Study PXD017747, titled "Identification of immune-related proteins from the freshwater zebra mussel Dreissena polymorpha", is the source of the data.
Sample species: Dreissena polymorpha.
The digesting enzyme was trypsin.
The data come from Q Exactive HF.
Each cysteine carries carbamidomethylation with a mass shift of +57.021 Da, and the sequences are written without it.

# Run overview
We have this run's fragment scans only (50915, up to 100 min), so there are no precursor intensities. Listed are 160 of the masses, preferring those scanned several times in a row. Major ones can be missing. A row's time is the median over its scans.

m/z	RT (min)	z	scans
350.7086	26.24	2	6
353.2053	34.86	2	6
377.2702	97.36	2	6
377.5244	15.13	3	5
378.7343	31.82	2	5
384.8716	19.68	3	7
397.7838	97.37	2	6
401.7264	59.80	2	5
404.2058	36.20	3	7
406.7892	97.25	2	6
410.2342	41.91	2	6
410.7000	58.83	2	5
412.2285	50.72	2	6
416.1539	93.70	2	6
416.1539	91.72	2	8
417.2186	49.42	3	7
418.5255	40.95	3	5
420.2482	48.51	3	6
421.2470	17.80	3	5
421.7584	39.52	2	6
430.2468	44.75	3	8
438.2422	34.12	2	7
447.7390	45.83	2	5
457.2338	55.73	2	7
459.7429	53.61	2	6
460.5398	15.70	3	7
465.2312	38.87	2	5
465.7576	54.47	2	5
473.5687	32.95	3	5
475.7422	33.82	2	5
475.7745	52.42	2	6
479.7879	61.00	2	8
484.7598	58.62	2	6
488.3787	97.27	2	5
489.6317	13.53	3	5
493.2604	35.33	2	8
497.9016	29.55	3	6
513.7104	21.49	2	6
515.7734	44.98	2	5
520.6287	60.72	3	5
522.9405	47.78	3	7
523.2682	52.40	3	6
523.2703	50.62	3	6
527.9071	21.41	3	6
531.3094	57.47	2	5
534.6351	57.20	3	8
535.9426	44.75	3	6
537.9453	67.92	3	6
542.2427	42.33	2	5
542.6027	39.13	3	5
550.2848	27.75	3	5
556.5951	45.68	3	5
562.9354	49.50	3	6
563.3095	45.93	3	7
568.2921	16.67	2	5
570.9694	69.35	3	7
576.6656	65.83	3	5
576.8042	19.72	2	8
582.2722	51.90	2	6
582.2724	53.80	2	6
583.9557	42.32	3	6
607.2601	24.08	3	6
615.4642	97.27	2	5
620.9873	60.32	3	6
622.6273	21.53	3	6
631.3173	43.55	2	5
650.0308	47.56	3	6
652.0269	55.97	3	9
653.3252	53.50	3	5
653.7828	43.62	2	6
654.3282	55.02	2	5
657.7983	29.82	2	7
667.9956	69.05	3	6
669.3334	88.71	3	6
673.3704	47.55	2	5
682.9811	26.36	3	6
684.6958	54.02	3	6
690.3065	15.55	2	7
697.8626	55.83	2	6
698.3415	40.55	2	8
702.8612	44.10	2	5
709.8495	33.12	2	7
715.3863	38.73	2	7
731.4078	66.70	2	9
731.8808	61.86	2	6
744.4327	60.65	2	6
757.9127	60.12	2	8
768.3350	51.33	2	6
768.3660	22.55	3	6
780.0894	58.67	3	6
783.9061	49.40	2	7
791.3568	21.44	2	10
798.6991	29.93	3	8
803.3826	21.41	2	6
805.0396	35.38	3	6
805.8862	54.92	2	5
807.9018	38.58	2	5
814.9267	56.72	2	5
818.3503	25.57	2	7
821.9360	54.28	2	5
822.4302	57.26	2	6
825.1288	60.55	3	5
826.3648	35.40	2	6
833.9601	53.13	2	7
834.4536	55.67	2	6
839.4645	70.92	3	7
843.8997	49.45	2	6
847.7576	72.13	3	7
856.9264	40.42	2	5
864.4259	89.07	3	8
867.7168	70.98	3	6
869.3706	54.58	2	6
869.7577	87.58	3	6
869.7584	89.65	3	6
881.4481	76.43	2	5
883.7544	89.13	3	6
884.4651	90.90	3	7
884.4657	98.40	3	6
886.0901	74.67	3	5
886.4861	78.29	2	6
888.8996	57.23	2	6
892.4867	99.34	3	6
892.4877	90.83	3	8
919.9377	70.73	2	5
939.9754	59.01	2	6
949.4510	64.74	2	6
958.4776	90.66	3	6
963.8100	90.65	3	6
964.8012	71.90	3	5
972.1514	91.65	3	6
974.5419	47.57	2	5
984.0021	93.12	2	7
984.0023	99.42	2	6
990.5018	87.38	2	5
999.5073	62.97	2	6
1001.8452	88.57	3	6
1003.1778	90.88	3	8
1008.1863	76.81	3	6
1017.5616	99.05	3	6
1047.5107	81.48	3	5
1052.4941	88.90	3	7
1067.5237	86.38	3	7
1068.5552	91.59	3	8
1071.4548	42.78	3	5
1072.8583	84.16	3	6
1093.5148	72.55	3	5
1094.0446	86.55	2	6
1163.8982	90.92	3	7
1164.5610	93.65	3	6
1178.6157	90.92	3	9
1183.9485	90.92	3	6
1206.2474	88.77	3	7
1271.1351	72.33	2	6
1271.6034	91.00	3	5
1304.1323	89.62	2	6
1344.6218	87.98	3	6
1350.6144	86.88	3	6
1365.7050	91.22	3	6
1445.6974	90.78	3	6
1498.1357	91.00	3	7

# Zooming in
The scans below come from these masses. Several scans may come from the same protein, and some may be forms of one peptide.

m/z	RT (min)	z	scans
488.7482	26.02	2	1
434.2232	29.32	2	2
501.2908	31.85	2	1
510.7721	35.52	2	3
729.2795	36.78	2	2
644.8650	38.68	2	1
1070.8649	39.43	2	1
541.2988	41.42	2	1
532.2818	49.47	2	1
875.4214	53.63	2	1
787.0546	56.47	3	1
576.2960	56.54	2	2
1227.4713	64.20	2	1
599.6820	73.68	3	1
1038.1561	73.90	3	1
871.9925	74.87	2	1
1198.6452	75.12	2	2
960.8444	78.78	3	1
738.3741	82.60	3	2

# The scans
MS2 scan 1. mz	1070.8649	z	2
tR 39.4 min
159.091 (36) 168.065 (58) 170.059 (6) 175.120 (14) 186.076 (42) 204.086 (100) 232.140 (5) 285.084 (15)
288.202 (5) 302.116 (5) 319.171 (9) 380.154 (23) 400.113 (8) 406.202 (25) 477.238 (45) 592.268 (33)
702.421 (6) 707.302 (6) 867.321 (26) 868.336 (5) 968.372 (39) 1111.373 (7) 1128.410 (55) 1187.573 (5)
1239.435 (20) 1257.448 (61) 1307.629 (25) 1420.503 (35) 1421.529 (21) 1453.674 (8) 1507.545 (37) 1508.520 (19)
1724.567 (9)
Fragment matches: 159.091: W immonium, 175.120: y1, 232.140: y2, 302.116: b2, 319.171: y3, 406.202: y4, 477.238: y5, 592.268: y6, 707.302: y7, 867.321: y8, 968.372: y9, 1111.373: y10-NH3, 1128.410: y10, 1239.435: y11-H2O, 1257.448: y11, 1420.503: y12, 1507.545: y13, 1724.567: y15
Leading candidate: WDDGCSYECTCDDASSGR
Assignment confidence: 0.99
From: Uncharacterized protein (DPMN_176532, A0A9D4E9N2)

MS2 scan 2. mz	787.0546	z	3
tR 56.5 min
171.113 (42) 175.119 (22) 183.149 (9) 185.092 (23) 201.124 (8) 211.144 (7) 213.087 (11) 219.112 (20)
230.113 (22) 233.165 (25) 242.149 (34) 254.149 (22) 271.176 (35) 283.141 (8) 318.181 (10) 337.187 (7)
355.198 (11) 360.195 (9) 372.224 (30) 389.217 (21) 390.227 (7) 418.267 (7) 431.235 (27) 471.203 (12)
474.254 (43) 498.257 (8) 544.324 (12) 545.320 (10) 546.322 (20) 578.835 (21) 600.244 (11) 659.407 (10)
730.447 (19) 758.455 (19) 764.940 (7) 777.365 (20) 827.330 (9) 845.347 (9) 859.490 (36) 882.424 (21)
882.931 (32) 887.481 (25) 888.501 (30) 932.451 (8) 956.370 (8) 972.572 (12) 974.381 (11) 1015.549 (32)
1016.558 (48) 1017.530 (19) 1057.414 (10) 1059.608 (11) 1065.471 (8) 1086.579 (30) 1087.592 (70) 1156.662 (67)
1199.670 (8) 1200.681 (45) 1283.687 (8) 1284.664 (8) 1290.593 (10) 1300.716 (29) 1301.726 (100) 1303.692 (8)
Fragment matches: 201.124: y4-NH3^2, 418.267: y4, 471.203: b4, 498.257: int. PSIEA, 546.322: y5, 578.835: y11^2, 600.244: b5, 659.407: y6, 730.447: y7, 827.330: b8-H2O, 845.347: b8, 859.490: y8, 956.370: b9-H2O, 972.572: y9, 974.381: b9, 1059.608: y10, 1156.662: y11
Leading candidate: SM(+15.99)HVESGTETQPSIEAIQSAIK
Assignment confidence: 0.99
From: PPM-type phosphatase domain-containing protein (DPMN_093680, A0A9D4L4B5)

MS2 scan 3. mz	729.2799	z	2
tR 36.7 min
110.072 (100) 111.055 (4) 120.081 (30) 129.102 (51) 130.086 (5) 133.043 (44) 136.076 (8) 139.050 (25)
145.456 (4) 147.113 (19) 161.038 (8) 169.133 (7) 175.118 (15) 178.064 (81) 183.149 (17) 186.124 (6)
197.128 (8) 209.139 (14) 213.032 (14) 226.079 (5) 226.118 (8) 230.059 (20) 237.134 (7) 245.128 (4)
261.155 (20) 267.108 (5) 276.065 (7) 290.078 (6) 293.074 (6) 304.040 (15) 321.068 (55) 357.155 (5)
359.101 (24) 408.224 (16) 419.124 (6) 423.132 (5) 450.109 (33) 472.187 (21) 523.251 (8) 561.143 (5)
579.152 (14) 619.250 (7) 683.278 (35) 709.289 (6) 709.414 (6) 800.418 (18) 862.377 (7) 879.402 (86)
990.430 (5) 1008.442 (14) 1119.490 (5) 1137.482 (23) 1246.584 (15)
Fragment matches: 120.081: F immonium, 129.102: y1-H2O, 130.086: y1-NH3, 133.043: a1, 147.113: y1, 169.133: int. PV-CO, 197.128: int. PV, 261.155: y2, 276.065: int. CD, 290.078: int. CE, 293.074: a2, 321.068: b2, 408.224: y3, 419.124: int. CEE, 423.132: int. CDF, 450.109: b3, 472.187: int. PVCD, 523.251: y4, 561.143: b4-H2O, 579.152: b4, 619.250: int. PVCDF, 683.278: y5, 862.377: y7-NH3, 879.402: y7, 990.430: y8-H2O, 1008.442: y8, 1137.482: y9
Leading candidate: CCEEPVCDFNK
Assignment confidence: 0.99
From: Uncharacterized protein (DPMN_176532, A0A9D4E9N2)

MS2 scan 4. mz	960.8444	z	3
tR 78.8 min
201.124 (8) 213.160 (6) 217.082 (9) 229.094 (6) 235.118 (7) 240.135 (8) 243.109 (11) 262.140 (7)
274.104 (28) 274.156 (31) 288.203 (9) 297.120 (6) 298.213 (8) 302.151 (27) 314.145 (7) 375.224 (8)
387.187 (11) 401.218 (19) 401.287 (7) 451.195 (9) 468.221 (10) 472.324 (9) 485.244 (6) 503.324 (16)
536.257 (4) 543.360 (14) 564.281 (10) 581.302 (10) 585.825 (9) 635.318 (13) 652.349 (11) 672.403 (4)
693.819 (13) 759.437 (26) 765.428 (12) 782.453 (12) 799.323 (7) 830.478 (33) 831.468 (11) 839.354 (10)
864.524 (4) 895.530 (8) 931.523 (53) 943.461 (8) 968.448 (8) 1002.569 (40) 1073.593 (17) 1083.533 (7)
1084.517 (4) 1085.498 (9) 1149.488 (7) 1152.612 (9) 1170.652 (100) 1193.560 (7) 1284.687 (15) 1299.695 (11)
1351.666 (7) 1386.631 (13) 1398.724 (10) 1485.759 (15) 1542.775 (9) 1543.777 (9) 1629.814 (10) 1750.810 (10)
Fragment matches: 201.124: int. VT, 213.160: int. IV, 217.082: int. TD, 229.094: int. NN, 240.135: int. PAA, 243.109: b3, 274.104: int. TDG, 288.203: y2, 297.120: b4-NH3, 298.213: int. IAI, 314.145: b4, 401.287: y3, 468.221: b5-NH3, 472.324: y4, 485.244: b5, 543.360: y5, 581.302: b6-NH3, 585.825: y12^2, 652.349: b7-NH3, 672.403: y6, 759.437: y7, 765.428: b8-NH3, 782.453: b8, 830.478: y8, 895.530: b9, 931.523: y9, 1002.569: y10, 1073.593: y11, 1170.652: y12, 1284.687: y13, 1398.724: y14, 1485.759: y15
Leading candidate: GNAAK(+43.01)IAIIVTDGQSNNPAATASEAALLR
Assignment confidence: 0.90
From: Uncharacterized protein (DPMN_176532, A0A9D4E9N2)

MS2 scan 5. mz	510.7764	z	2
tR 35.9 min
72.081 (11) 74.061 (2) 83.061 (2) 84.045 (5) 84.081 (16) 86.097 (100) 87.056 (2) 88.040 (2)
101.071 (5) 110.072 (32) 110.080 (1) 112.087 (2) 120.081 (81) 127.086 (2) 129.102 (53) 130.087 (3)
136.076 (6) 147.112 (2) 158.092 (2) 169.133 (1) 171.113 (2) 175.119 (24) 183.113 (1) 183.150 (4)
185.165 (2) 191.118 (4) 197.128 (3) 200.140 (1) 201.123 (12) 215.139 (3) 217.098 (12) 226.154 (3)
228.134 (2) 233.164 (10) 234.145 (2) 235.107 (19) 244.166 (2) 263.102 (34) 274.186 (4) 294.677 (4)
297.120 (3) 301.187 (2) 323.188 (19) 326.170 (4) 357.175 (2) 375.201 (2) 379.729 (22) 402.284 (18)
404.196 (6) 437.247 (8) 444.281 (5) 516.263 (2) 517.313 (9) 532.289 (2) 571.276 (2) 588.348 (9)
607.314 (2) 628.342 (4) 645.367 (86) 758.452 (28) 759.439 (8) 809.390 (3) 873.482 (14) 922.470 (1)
Fragment matches: 72.081: V immonium, 84.081: K-NH3 immonium, 86.097: L/I immonium, 88.040: D immonium, 112.087: R-NH3 immonium, 120.081: F immonium, 158.092: y1-NH3, 171.113: int. IG, 175.119: y1, 235.107: a2, 263.102: b2, 274.186: y2, 294.677: y5^2, 323.188: y6^2, 357.175: int. DIGA, 379.729: y7^2, 402.284: y3, 437.247: y8^2, 517.313: y4, 588.348: y5, 628.342: y6-NH3, 645.367: y6, 758.452: y7, 873.482: y8
Leading candidate: FDIGADKVR
Assignment confidence: 0.99
From: Uncharacterized protein (DPMN_176532, A0A9D4E9N2)

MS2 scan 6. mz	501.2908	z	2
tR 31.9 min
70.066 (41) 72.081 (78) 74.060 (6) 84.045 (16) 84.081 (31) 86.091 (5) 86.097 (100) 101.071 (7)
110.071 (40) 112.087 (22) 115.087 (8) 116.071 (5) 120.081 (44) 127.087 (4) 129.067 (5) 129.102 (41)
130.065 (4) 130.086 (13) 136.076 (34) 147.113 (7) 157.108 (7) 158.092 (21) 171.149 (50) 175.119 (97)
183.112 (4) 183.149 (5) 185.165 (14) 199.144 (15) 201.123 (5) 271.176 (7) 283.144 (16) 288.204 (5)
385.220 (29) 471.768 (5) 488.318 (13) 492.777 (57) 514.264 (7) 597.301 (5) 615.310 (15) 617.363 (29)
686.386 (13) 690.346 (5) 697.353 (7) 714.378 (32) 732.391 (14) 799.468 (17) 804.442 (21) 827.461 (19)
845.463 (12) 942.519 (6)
Fragment matches: 72.081: V immonium, 74.060: T immonium, 84.045: E-H2O immonium, 86.097: L/I immonium, 112.087: R-NH3 immonium, 157.108: y1-H2O, 158.092: y1-NH3, 175.119: y1, 183.112: int. TV-H2O, 201.123: int. TV, 271.176: y2-NH3, 288.204: y2, 385.220: b3, 488.318: y4, 492.777: p-NH3^2, 514.264: b4, 597.301: b5-H2O, 615.310: b5, 617.363: y5, 686.386: a6, 697.353: b6-NH3, 714.378: b6, 732.391: y6, 799.468: a7, 827.461: b7, 845.463: y7
Leading candidate: RLDETVLR
Assignment confidence: 0.99
From: ABC transmembrane type-1 domain-containing protein (DPMN_022706, A0A9D4NKT4)

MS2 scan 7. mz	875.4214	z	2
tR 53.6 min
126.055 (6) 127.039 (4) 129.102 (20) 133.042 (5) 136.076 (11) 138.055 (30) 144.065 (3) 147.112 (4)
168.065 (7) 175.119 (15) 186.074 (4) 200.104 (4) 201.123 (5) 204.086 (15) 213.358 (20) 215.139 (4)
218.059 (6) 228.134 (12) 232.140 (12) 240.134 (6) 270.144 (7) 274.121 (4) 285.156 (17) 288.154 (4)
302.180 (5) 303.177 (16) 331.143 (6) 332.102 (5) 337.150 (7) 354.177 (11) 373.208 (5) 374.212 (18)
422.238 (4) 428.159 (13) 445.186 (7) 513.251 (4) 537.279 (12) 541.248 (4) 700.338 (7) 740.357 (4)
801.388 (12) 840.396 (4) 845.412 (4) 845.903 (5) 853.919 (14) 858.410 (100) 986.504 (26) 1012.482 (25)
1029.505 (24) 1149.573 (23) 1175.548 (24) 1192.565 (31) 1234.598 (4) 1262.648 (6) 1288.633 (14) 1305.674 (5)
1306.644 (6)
Fragment matches: 133.042: C(cam) immonium, 136.076: Y immonium, 175.119: y1, 200.104: int. AAG, 218.059: int. GC, 228.134: b2, 232.140: y2, 274.121: int. CL, 285.156: b3, 303.177: y3, 331.143: int. GCL, 332.102: int. NGC, 374.212: y4, 428.159: b4-NH3, 445.186: b4, 537.279: y5, 541.248: b5-NH3, 700.338: y6, 801.388: y7, 840.396: y8-H2O, 858.410: y8, 1012.482: y9-NH3, 1029.505: y9, 1175.548: y10-NH3, 1192.565: y10, 1288.633: y11-NH3
Leading candidate: LNGCLYK(+43.01)GTYYAAGR
Assignment confidence: 0.90
From: Uncharacterized protein (DPMN_176532, A0A9D4E9N2)

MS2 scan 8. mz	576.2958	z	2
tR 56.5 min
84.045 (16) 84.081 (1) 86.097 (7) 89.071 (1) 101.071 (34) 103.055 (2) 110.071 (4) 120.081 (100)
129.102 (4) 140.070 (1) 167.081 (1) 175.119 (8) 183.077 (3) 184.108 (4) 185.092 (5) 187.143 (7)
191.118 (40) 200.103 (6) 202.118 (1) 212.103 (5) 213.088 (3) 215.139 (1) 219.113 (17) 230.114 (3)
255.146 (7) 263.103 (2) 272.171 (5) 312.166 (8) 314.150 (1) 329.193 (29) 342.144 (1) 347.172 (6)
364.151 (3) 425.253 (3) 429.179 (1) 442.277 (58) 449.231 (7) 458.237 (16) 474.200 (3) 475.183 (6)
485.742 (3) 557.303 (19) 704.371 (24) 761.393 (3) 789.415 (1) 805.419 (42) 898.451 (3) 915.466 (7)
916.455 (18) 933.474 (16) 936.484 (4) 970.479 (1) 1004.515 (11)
Fragment matches: 84.045: Q-NH3 immonium, 86.097: L/I immonium, 101.071: Q immonium, 120.081: F immonium, 175.119: y1, 191.118: a2, 200.103: int. AQ, 202.118: int. QT-CO, 212.103: int. QT-H2O, 219.113: b2, 230.114: int. QT, 255.146: y2-NH3, 263.103: int. FD, 272.171: y2, 312.166: y3-NH3, 329.193: y3, 347.172: b3, 364.151: int. TFD, 425.253: y4-NH3, 442.277: y4, 458.237: y8-H2O^2, 557.303: y5, 704.371: y6, 805.419: y7, 915.466: y8-H2O, 916.455: y8-NH3, 933.474: y8, 1004.515: y9
Leading candidate: FAQTFDIGPR
Assignment confidence: 0.99
From: Uncharacterized protein (DPMN_176532, A0A9D4E9N2)

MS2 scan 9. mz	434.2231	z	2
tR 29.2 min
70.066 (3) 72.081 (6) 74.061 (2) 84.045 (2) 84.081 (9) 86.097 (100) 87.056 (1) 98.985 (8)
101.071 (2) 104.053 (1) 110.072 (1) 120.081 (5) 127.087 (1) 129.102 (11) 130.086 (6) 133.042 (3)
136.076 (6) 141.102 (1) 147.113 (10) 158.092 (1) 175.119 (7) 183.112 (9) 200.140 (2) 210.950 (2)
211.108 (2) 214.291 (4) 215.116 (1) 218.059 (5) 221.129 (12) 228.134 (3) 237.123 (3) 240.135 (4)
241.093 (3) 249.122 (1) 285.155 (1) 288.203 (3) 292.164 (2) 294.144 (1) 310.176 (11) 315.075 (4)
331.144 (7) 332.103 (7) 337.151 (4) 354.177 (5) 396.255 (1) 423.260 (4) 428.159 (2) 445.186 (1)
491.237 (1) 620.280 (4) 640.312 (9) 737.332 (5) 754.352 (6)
Relative to scan 7, the neutral mass is about 882.40 Da lighter. The peaks in common include that scan's b2, b3 and b4. Moved by the same mass: scan 7's y9 to 147.113 (y1 here), y10 to 310.176 (y2 here).
Fragment matches: 84.081: K-NH3 immonium, 86.097: L/I immonium, 87.056: N immonium, 129.102: y1-H2O, 130.086: y1-NH3, 133.042: C(cam) immonium, 136.076: Y immonium, 147.113: y1, 200.140: a2, 211.108: b2-NH3, 218.059: int. GC, 228.134: b2, 285.155: b3, 292.164: y2-H2O, 310.176: y2, 331.144: int. GCL, 332.103: int. NGC, 423.260: y3, 428.159: b4-NH3, 445.186: b4, 640.312: y5, 737.332: y6-NH3, 754.352: y6
Leading candidate: LNGCLYK
Assignment confidence: 0.99
From: Uncharacterized protein (DPMN_176532, A0A9D4E9N2)

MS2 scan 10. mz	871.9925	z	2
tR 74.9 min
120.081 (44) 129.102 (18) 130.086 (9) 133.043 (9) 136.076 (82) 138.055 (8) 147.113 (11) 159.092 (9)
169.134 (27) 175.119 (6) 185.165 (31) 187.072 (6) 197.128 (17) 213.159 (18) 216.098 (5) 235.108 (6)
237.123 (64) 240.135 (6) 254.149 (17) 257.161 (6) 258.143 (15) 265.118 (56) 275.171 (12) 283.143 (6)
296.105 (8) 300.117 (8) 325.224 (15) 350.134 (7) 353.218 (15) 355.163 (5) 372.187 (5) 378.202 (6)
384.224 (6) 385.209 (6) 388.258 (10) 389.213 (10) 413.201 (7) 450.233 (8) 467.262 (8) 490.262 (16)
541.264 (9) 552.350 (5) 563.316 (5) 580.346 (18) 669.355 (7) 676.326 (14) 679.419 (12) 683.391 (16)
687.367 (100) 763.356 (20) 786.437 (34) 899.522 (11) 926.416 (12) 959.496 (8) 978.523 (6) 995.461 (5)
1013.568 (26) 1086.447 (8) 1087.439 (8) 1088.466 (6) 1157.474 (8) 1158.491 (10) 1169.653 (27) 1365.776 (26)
Fragment matches: 129.102: y1-H2O, 130.086: y1-NH3, 136.076: Y immonium, 147.113: y1, 169.134: int. PV-CO, 197.128: int. PV, 237.123: a2, 254.149: int. PVG, 257.161: y2-H2O, 258.143: y2-NH3, 265.118: b2, 275.171: y2, 300.117: int. PSD, 353.218: int. PVGV, 378.202: b3, 384.224: int. GVNI, 388.258: y3, 413.201: int. PSDI, 467.262: int. PVGVN, 541.264: int. PSDIQ, 580.346: int. PVGVNI, 669.355: y6-H2O, 683.391: y13^2, 687.367: y6, 786.437: y7, 899.522: y8, 1013.568: y9, 1169.653: y11, 1365.776: y13
Leading candidate: TYLPVGVNIVPSDIQK
Assignment confidence: 0.99
From: ABC transmembrane type-1 domain-containing protein (DPMN_022706, A0A9D4NKT4)
Apparently also in the isolation window: VIYADGEYTMFYACYSGETNQK, charge 3, m/z 870.71; its peaks: 213.159: b2, 389.213: y3, 490.262: y4, 676.326: y6, 763.356: y7, 926.416: y8, 1086.447: y9

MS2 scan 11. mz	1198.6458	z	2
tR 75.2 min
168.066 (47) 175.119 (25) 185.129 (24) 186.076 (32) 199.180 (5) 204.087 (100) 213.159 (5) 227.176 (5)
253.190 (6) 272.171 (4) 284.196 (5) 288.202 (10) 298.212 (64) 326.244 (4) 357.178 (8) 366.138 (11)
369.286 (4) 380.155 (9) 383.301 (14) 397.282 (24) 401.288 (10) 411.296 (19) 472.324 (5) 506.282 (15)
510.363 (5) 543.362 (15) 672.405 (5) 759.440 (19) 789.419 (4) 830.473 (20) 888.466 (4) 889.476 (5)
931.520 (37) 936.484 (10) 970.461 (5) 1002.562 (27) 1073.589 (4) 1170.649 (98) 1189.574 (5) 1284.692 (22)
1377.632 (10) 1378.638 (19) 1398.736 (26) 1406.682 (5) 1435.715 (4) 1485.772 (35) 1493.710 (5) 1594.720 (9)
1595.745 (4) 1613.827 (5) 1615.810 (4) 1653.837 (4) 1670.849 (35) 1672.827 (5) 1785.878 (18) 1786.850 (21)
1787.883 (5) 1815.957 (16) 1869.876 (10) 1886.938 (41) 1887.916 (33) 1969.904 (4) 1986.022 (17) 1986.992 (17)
Compared with scan 4, this peptide measures about 484.23 Da lighter. The peaks in common include scan 4's y8, y9, y10, y11, y12, y13, y14 and y15. Shifted by that mass: that scan's b8 to 298.212 (b3 here), b9 to 411.296 (b4 here).
Fragment matches: 175.119: y1, 185.129: b2, 199.180: int. II-CO, 213.159: int. IV, 227.176: int. II, 288.202: y2, 298.212: b3, 326.244: int. IIV, 383.301: a4, 397.282: int. AIIV, 401.288: y3, 411.296: b4, 472.324: y4, 510.363: b5, 543.362: y5, 672.405: y6, 759.440: y7, 830.473: y8, 931.520: y9, 1002.562: y10, 1073.589: y11, 1170.649: y12, 1284.692: y13, 1398.736: y14, 1485.772: y15, 1613.827: y16, 1653.837: y17-NH3, 1670.849: y17, 1785.878: y18, 1869.876: y19-NH3, 1886.938: y19
Leading candidate: IAIIVTDGQSNNPAATASEAALLR
Assignment confidence: 0.99
From: Uncharacterized protein (DPMN_176532, A0A9D4E9N2)

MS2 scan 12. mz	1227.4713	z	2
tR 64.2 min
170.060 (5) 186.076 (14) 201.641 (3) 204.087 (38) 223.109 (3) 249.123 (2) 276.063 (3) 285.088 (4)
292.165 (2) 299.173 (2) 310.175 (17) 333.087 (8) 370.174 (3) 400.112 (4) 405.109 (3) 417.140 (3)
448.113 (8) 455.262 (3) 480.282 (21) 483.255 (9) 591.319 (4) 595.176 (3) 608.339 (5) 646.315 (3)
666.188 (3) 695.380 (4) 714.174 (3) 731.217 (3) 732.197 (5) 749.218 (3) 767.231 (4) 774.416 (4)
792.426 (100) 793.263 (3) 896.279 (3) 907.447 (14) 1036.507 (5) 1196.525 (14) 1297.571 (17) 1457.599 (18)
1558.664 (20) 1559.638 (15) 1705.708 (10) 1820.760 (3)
Fragment matches: 249.123: int. FT, 276.063: int. CD, 292.165: y2-H2O, 299.173: int. QGL, 310.175: y2, 333.087: int. DGC, 370.174: int. PSQG, 405.109: int. CED, 417.140: b3, 448.113: int. DDGC, 480.282: y4, 483.255: int. PSQGL, 591.319: y5-NH3, 608.339: y5, 646.315: int. PSQGLY, 695.380: y6, 731.217: b6-H2O, 749.218: b6, 774.416: y7-H2O, 792.426: y7, 896.279: b7, 907.447: y8, 1036.507: y9, 1196.525: y10, 1297.571: y11, 1457.599: y12, 1558.664: y13, 1705.708: y14, 1820.760: y15
Leading candidate: WDDGCDFTCTCEDPSQGLYK
Assignment confidence: 0.99
From: Uncharacterized protein (DPMN_176532, A0A9D4E9N2)

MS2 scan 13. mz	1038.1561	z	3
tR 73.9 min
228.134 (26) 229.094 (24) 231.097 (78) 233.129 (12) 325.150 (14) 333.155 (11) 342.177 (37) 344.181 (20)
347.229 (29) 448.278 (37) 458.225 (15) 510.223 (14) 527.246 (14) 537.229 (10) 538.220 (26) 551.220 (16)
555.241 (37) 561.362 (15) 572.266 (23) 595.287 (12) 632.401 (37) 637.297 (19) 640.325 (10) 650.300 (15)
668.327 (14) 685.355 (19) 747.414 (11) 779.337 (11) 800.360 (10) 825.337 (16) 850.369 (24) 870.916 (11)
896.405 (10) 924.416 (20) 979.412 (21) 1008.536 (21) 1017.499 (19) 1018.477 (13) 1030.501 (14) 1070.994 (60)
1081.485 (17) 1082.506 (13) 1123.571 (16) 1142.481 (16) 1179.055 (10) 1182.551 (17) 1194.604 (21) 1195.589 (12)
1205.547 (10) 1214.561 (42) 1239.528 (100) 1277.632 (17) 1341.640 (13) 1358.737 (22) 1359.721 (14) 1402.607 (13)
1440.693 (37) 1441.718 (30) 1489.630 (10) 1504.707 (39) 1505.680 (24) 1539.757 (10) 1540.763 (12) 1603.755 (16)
Fragment matches: 228.134: int. LN, 229.094: int. NN, 231.097: b2, 342.177: int. LNN, 344.181: b3, 347.229: y3, 448.278: y4, 458.225: b4, 555.241: b5-NH3, 561.362: y5, 572.266: b5, 632.401: y6, 637.297: int. PDSTHV, 668.327: b6-NH3, 685.355: b6, 747.414: y7, 870.916: y15^2, 1008.536: y9, 1070.994: y19^2, 1123.571: y10, 1179.055: y21^2, 1182.551: y22-CH4SO^2, 1194.604: y11, 1205.547: y22-H2O^2, 1214.561: y22^2, 1277.632: y12-CH4SO, 1341.640: y12, 1504.707: y13, 1603.755: y14
Leading candidate: TELNNIATDPDSTHVYM(+15.99)ADNFDALTSLK
Assignment confidence: 0.99
From: Uncharacterized protein (DPMN_176532, A0A9D4E9N2)

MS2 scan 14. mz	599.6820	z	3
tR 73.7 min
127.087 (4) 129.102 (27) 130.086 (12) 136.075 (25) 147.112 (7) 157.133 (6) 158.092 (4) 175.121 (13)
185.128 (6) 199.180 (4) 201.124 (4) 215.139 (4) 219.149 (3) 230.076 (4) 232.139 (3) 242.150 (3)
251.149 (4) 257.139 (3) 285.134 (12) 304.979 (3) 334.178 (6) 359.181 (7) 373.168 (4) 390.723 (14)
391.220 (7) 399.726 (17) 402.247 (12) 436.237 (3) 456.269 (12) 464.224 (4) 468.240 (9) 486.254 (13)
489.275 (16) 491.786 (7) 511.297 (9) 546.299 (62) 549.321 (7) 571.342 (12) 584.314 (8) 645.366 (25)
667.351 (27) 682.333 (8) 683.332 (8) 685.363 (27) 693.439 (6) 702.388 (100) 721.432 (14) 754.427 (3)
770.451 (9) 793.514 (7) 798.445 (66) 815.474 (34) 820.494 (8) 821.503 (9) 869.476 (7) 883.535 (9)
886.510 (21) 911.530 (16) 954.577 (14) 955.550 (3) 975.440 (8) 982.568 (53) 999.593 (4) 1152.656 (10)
Fragment matches: 157.133: int. LA-CO, 158.092: y1-NH3, 175.121: y1, 185.128: int. LA, 215.139: int. IT, 232.139: y2, 242.150: int. AGI, 334.178: b7-H2O^2, 390.723: b8-H2O^2, 399.726: b8^2, 402.247: y4, 456.269: b9^2, 489.275: y5, 491.786: b10^2, 546.299: y6, 584.314: b6, 645.366: y7, 667.351: b7-H2O, 685.363: b7, 702.388: y8, 770.451: a8, 798.445: b8, 815.474: y9, 869.476: y10-NH3, 883.535: a9, 886.510: y10, 911.530: b9, 954.577: a10, 982.568: b10, 999.593: y11
Leading candidate: ARDAGITLLAIGVGSGIGR
Assignment confidence: 0.99
From: Uncharacterized protein (DPMN_176532, A0A9D4E9N2)

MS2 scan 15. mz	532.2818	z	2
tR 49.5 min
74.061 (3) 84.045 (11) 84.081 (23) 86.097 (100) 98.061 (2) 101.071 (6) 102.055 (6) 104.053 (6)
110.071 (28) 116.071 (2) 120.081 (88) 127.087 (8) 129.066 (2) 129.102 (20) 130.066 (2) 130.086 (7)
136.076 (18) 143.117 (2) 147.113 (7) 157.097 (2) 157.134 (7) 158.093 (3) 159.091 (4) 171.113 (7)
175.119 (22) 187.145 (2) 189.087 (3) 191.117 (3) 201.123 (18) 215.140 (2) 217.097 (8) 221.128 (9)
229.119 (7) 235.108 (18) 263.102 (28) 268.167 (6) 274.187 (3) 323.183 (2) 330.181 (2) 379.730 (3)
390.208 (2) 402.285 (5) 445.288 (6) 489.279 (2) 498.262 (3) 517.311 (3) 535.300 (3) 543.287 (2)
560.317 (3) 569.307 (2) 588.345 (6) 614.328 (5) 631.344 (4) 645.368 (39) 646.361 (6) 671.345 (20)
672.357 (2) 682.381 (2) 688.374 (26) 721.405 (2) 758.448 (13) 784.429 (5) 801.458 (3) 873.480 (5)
Fragment matches: no ion series assigned
Leading candidate: unidentified

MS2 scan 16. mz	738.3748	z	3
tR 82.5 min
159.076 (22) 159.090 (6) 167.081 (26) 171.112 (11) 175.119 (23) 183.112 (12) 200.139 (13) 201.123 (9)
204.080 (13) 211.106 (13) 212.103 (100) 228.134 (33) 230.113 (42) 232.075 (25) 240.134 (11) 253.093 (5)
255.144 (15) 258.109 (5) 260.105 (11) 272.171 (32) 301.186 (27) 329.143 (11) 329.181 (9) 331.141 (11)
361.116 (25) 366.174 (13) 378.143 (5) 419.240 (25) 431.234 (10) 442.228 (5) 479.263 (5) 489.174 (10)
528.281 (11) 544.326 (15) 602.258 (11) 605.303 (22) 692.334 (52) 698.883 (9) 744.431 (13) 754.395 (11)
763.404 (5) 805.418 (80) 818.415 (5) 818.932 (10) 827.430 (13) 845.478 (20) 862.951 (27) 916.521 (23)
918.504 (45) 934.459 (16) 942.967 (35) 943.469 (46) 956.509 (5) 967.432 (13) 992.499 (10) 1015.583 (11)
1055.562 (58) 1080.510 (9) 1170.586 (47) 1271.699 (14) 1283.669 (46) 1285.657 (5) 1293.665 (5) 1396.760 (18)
Fragment matches: 159.076: b2, 171.112: int. AV, 175.119: y1, 183.112: int. IS-H2O, 201.123: int. IS, 204.080: int. CA-CO, 212.103: b3-H2O, 230.113: b3, 232.075: int. CA, 253.093: int. DH, 255.144: y2-NH3, 258.109: int. EQ, 260.105: int. VC, 272.171: y2, 301.186: a4, 329.143: int. AEQ, 329.181: b4, 331.141: int. AVC, 361.116: int. CAE, 366.174: int. LDH, 419.240: y3, 442.228: int. AEQL, 479.263: int. LLDH, 489.174: int. CAEQ, 528.281: y9^2, 605.303: y5, 692.334: y6, 698.883: y12^2, 754.395: y13-NH3^2, 805.418: y7, 827.430: y14^2, 862.951: y15^2, 918.504: y8, 934.459: y16-NH3^2, 942.967: y16^2, 943.469: y16^2 isotope, 992.499: y17^2, 1055.562: y9, 1170.586: y10, 1283.669: y11, 1396.760: y12
Leading candidate: ASAVCAEQLLDHIISGEFPR
Assignment confidence: 0.99
From: PPM-type phosphatase domain-containing protein (DPMN_093680, A0A9D4L4B5)

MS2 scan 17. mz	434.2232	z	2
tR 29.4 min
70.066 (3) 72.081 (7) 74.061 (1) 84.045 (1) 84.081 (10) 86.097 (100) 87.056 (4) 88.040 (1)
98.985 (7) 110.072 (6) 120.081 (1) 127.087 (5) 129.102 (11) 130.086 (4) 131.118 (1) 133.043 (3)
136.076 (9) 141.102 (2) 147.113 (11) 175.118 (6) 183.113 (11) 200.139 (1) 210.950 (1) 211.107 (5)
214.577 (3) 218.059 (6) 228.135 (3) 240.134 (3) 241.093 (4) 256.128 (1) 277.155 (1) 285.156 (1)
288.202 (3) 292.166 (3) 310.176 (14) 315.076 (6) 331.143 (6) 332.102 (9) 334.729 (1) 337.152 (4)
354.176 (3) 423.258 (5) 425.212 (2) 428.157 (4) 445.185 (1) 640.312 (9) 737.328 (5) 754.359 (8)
Same precursor as scan 9 and at about the same time. Recurring here: scan 9's b2, b3, b4, y1, y2, y3, y5 and y6.
Fragment matches: 84.081: K-NH3 immonium, 86.097: L/I immonium, 87.056: N immonium, 129.102: y1-H2O, 130.086: y1-NH3, 133.043: C(cam) immonium, 136.076: Y immonium, 147.113: y1, 200.139: a2, 211.107: b2-NH3, 218.059: int. GC, 228.135: b2, 277.155: int. LY, 285.156: b3, 292.166: y2-H2O, 310.176: y2, 331.143: int. GCL, 332.102: int. NGC, 423.258: y3, 428.157: b4-NH3, 445.185: b4, 640.312: y5, 737.328: y6-NH3, 754.359: y6
Leading candidate: LNGCLYK
Assignment confidence: 0.99
From: Uncharacterized protein (DPMN_176532, A0A9D4E9N2)

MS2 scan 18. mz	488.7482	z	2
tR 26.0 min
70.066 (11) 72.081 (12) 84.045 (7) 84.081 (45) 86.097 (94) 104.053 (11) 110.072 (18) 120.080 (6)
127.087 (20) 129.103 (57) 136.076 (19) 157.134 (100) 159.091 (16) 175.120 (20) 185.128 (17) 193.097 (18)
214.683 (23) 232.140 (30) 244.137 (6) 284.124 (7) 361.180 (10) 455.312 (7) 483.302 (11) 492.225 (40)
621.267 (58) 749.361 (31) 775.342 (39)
Fragment matches: 72.081: V immonium, 84.045: E-H2O immonium, 84.081: K-NH3 immonium, 104.053: M immonium, 175.120: y1, 232.140: y2, 492.225: y4, 621.267: y5
Leading candidate: KVQEEMGR
Assignment confidence: 0.80
From: Mitochondria-eating protein (DPMN_111939, A0A9D4QPG6), if the peptide is right

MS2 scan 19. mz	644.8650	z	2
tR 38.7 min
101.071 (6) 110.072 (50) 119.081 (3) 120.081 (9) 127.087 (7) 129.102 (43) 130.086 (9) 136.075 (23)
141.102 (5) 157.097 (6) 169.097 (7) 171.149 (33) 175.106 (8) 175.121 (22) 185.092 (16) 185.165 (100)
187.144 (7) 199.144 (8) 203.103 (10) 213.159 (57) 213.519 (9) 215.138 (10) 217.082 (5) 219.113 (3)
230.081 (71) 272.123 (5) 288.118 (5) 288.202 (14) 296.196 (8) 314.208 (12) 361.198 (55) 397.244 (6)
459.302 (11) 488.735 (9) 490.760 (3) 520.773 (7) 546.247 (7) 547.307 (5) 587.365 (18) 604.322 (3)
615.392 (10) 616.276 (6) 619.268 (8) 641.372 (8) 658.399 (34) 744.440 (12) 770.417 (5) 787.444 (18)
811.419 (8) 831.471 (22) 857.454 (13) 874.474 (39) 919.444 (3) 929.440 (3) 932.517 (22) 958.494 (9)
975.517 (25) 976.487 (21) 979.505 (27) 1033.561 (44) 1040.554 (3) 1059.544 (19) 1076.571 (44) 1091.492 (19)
Fragment matches: 101.071: Q immonium, 175.106: int. TT-CO, 175.121: y1, 185.092: int. TT-H2O, 185.165: a2, 187.144: int. LT-CO, 203.103: int. TT, 213.159: b2, 215.138: int. LT, 217.082: int. SE, 288.118: int. SEA, 288.202: y2, 296.196: b3-H2O, 314.208: b3, 397.244: b4-H2O, 459.302: y3, 587.365: y4, 641.372: y5-NH3, 658.399: y5, 770.417: y6-NH3, 787.444: y6, 857.454: y7-NH3, 874.474: y7, 958.494: y8-NH3, 975.517: y8, 1059.544: y9-NH3, 1076.571: y9
Leading candidate: VLTTSEAQK(+43.01)LR
Assignment confidence: 0.90
From: Uncharacterized protein (DPMN_176532, A0A9D4E9N2)

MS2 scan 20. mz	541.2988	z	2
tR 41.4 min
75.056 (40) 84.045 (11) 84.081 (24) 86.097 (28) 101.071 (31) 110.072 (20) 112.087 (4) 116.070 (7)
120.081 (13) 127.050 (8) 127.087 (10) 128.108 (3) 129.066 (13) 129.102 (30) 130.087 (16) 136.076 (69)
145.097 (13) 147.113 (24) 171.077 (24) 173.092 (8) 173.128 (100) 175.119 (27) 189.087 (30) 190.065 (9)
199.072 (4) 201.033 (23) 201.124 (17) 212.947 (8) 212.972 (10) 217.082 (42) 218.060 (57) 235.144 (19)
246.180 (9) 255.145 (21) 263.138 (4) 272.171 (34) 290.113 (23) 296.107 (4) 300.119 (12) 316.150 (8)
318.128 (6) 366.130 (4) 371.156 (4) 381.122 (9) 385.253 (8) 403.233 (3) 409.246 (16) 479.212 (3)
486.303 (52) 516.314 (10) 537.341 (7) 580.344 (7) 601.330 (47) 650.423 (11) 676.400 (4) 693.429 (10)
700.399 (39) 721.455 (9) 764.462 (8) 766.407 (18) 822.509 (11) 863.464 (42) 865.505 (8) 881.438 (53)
Fragment matches: 84.081: K-NH3 immonium, 86.097: L/I immonium, 129.102: y1-H2O, 130.087: y1-NH3, 136.076: Y immonium, 147.113: y1, 189.087: a2, 199.072: b2-H2O, 217.082: b2, 246.180: y2, 300.119: b3-H2O, 318.128: b3, 371.156: b4-H2O, 409.246: y3, 580.344: y4, 676.400: y5-NH3, 693.429: y5, 764.462: y6, 865.505: y7
Leading candidate: TDTALK(+43.01)YVK
Assignment confidence: 0.90
From: Uncharacterized protein (DPMN_176532, A0A9D4E9N2)

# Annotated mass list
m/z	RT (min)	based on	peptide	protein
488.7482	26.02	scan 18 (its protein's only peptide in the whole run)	KVQEEMGR (uncertain)	Mitochondria-eating protein (A0A9D4QPG6), if the peptide is right (rests on one peptide)
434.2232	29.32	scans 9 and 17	LNGCLYK	Uncharacterized protein (A0A9D4E9N2)
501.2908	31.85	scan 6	RLDETVLR	ABC transmembrane type-1 domain-containing protein (A0A9D4NKT4)
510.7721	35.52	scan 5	FDIGADKVR	Uncharacterized protein (A0A9D4E9N2)
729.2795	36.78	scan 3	CCEEPVCDFNK	Uncharacterized protein (A0A9D4E9N2)
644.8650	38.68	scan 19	VLTTSEAQK(+43.01)LR	Uncharacterized protein (A0A9D4E9N2)
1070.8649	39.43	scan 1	WDDGCSYECTCDDASSGR	Uncharacterized protein (A0A9D4E9N2)
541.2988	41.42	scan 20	TDTALK(+43.01)YVK	Uncharacterized protein (A0A9D4E9N2)
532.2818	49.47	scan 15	unknown	-
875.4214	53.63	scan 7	LNGCLYK(+43.01)GTYYAAGR	Uncharacterized protein (A0A9D4E9N2)
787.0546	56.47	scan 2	SM(+15.99)HVESGTETQPSIEAIQSAIK	PPM-type phosphatase domain-containing protein (A0A9D4L4B5)
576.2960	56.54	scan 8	FAQTFDIGPR	Uncharacterized protein (A0A9D4E9N2)
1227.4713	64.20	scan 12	WDDGCDFTCTCEDPSQGLYK	Uncharacterized protein (A0A9D4E9N2)
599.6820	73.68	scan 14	ARDAGITLLAIGVGSGIGR	Uncharacterized protein (A0A9D4E9N2)
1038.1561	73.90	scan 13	TELNNIATDPDSTHVYM(+15.99)ADNFDALTSLK	Uncharacterized protein (A0A9D4E9N2)
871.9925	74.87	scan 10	TYLPVGVNIVPSDIQK	ABC transmembrane type-1 domain-containing protein (A0A9D4NKT4)
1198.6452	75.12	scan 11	IAIIVTDGQSNNPAATASEAALLR	Uncharacterized protein (A0A9D4E9N2)
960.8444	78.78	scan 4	GNAAK(+43.01)IAIIVTDGQSNNPAATASEAALLR	Uncharacterized protein (A0A9D4E9N2)
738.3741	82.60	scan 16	ASAVCAEQLLDHIISGEFPR	PPM-type phosphatase domain-containing protein (A0A9D4L4B5)

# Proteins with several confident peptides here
- Scans 1, 3, 4, 5, 7, 8, 9, 11, 12, 13, 14, 17, 19 and 20: 13 peptides of Uncharacterized protein (DPMN_176532, A0A9D4E9N2). These scans cover residues 61-70, 114-122, 402-430, 632-678, 734-742, 821-831, 1014-1031, 1141-1151, 1335-1349 and 1351-1370 of its 1687 residues.
- Scans 2 and 16: 2 peptides of PPM-type phosphatase domain-containing protein (DPMN_093680, A0A9D4L4B5). These scans cover residues 66-107 of its 394 residues.
- Scans 6 and 10: 2 peptides of ABC transmembrane type-1 domain-containing protein (DPMN_022706, A0A9D4NKT4). These scans cover residues 216-223 and 1080-1095 of its 1374 residues.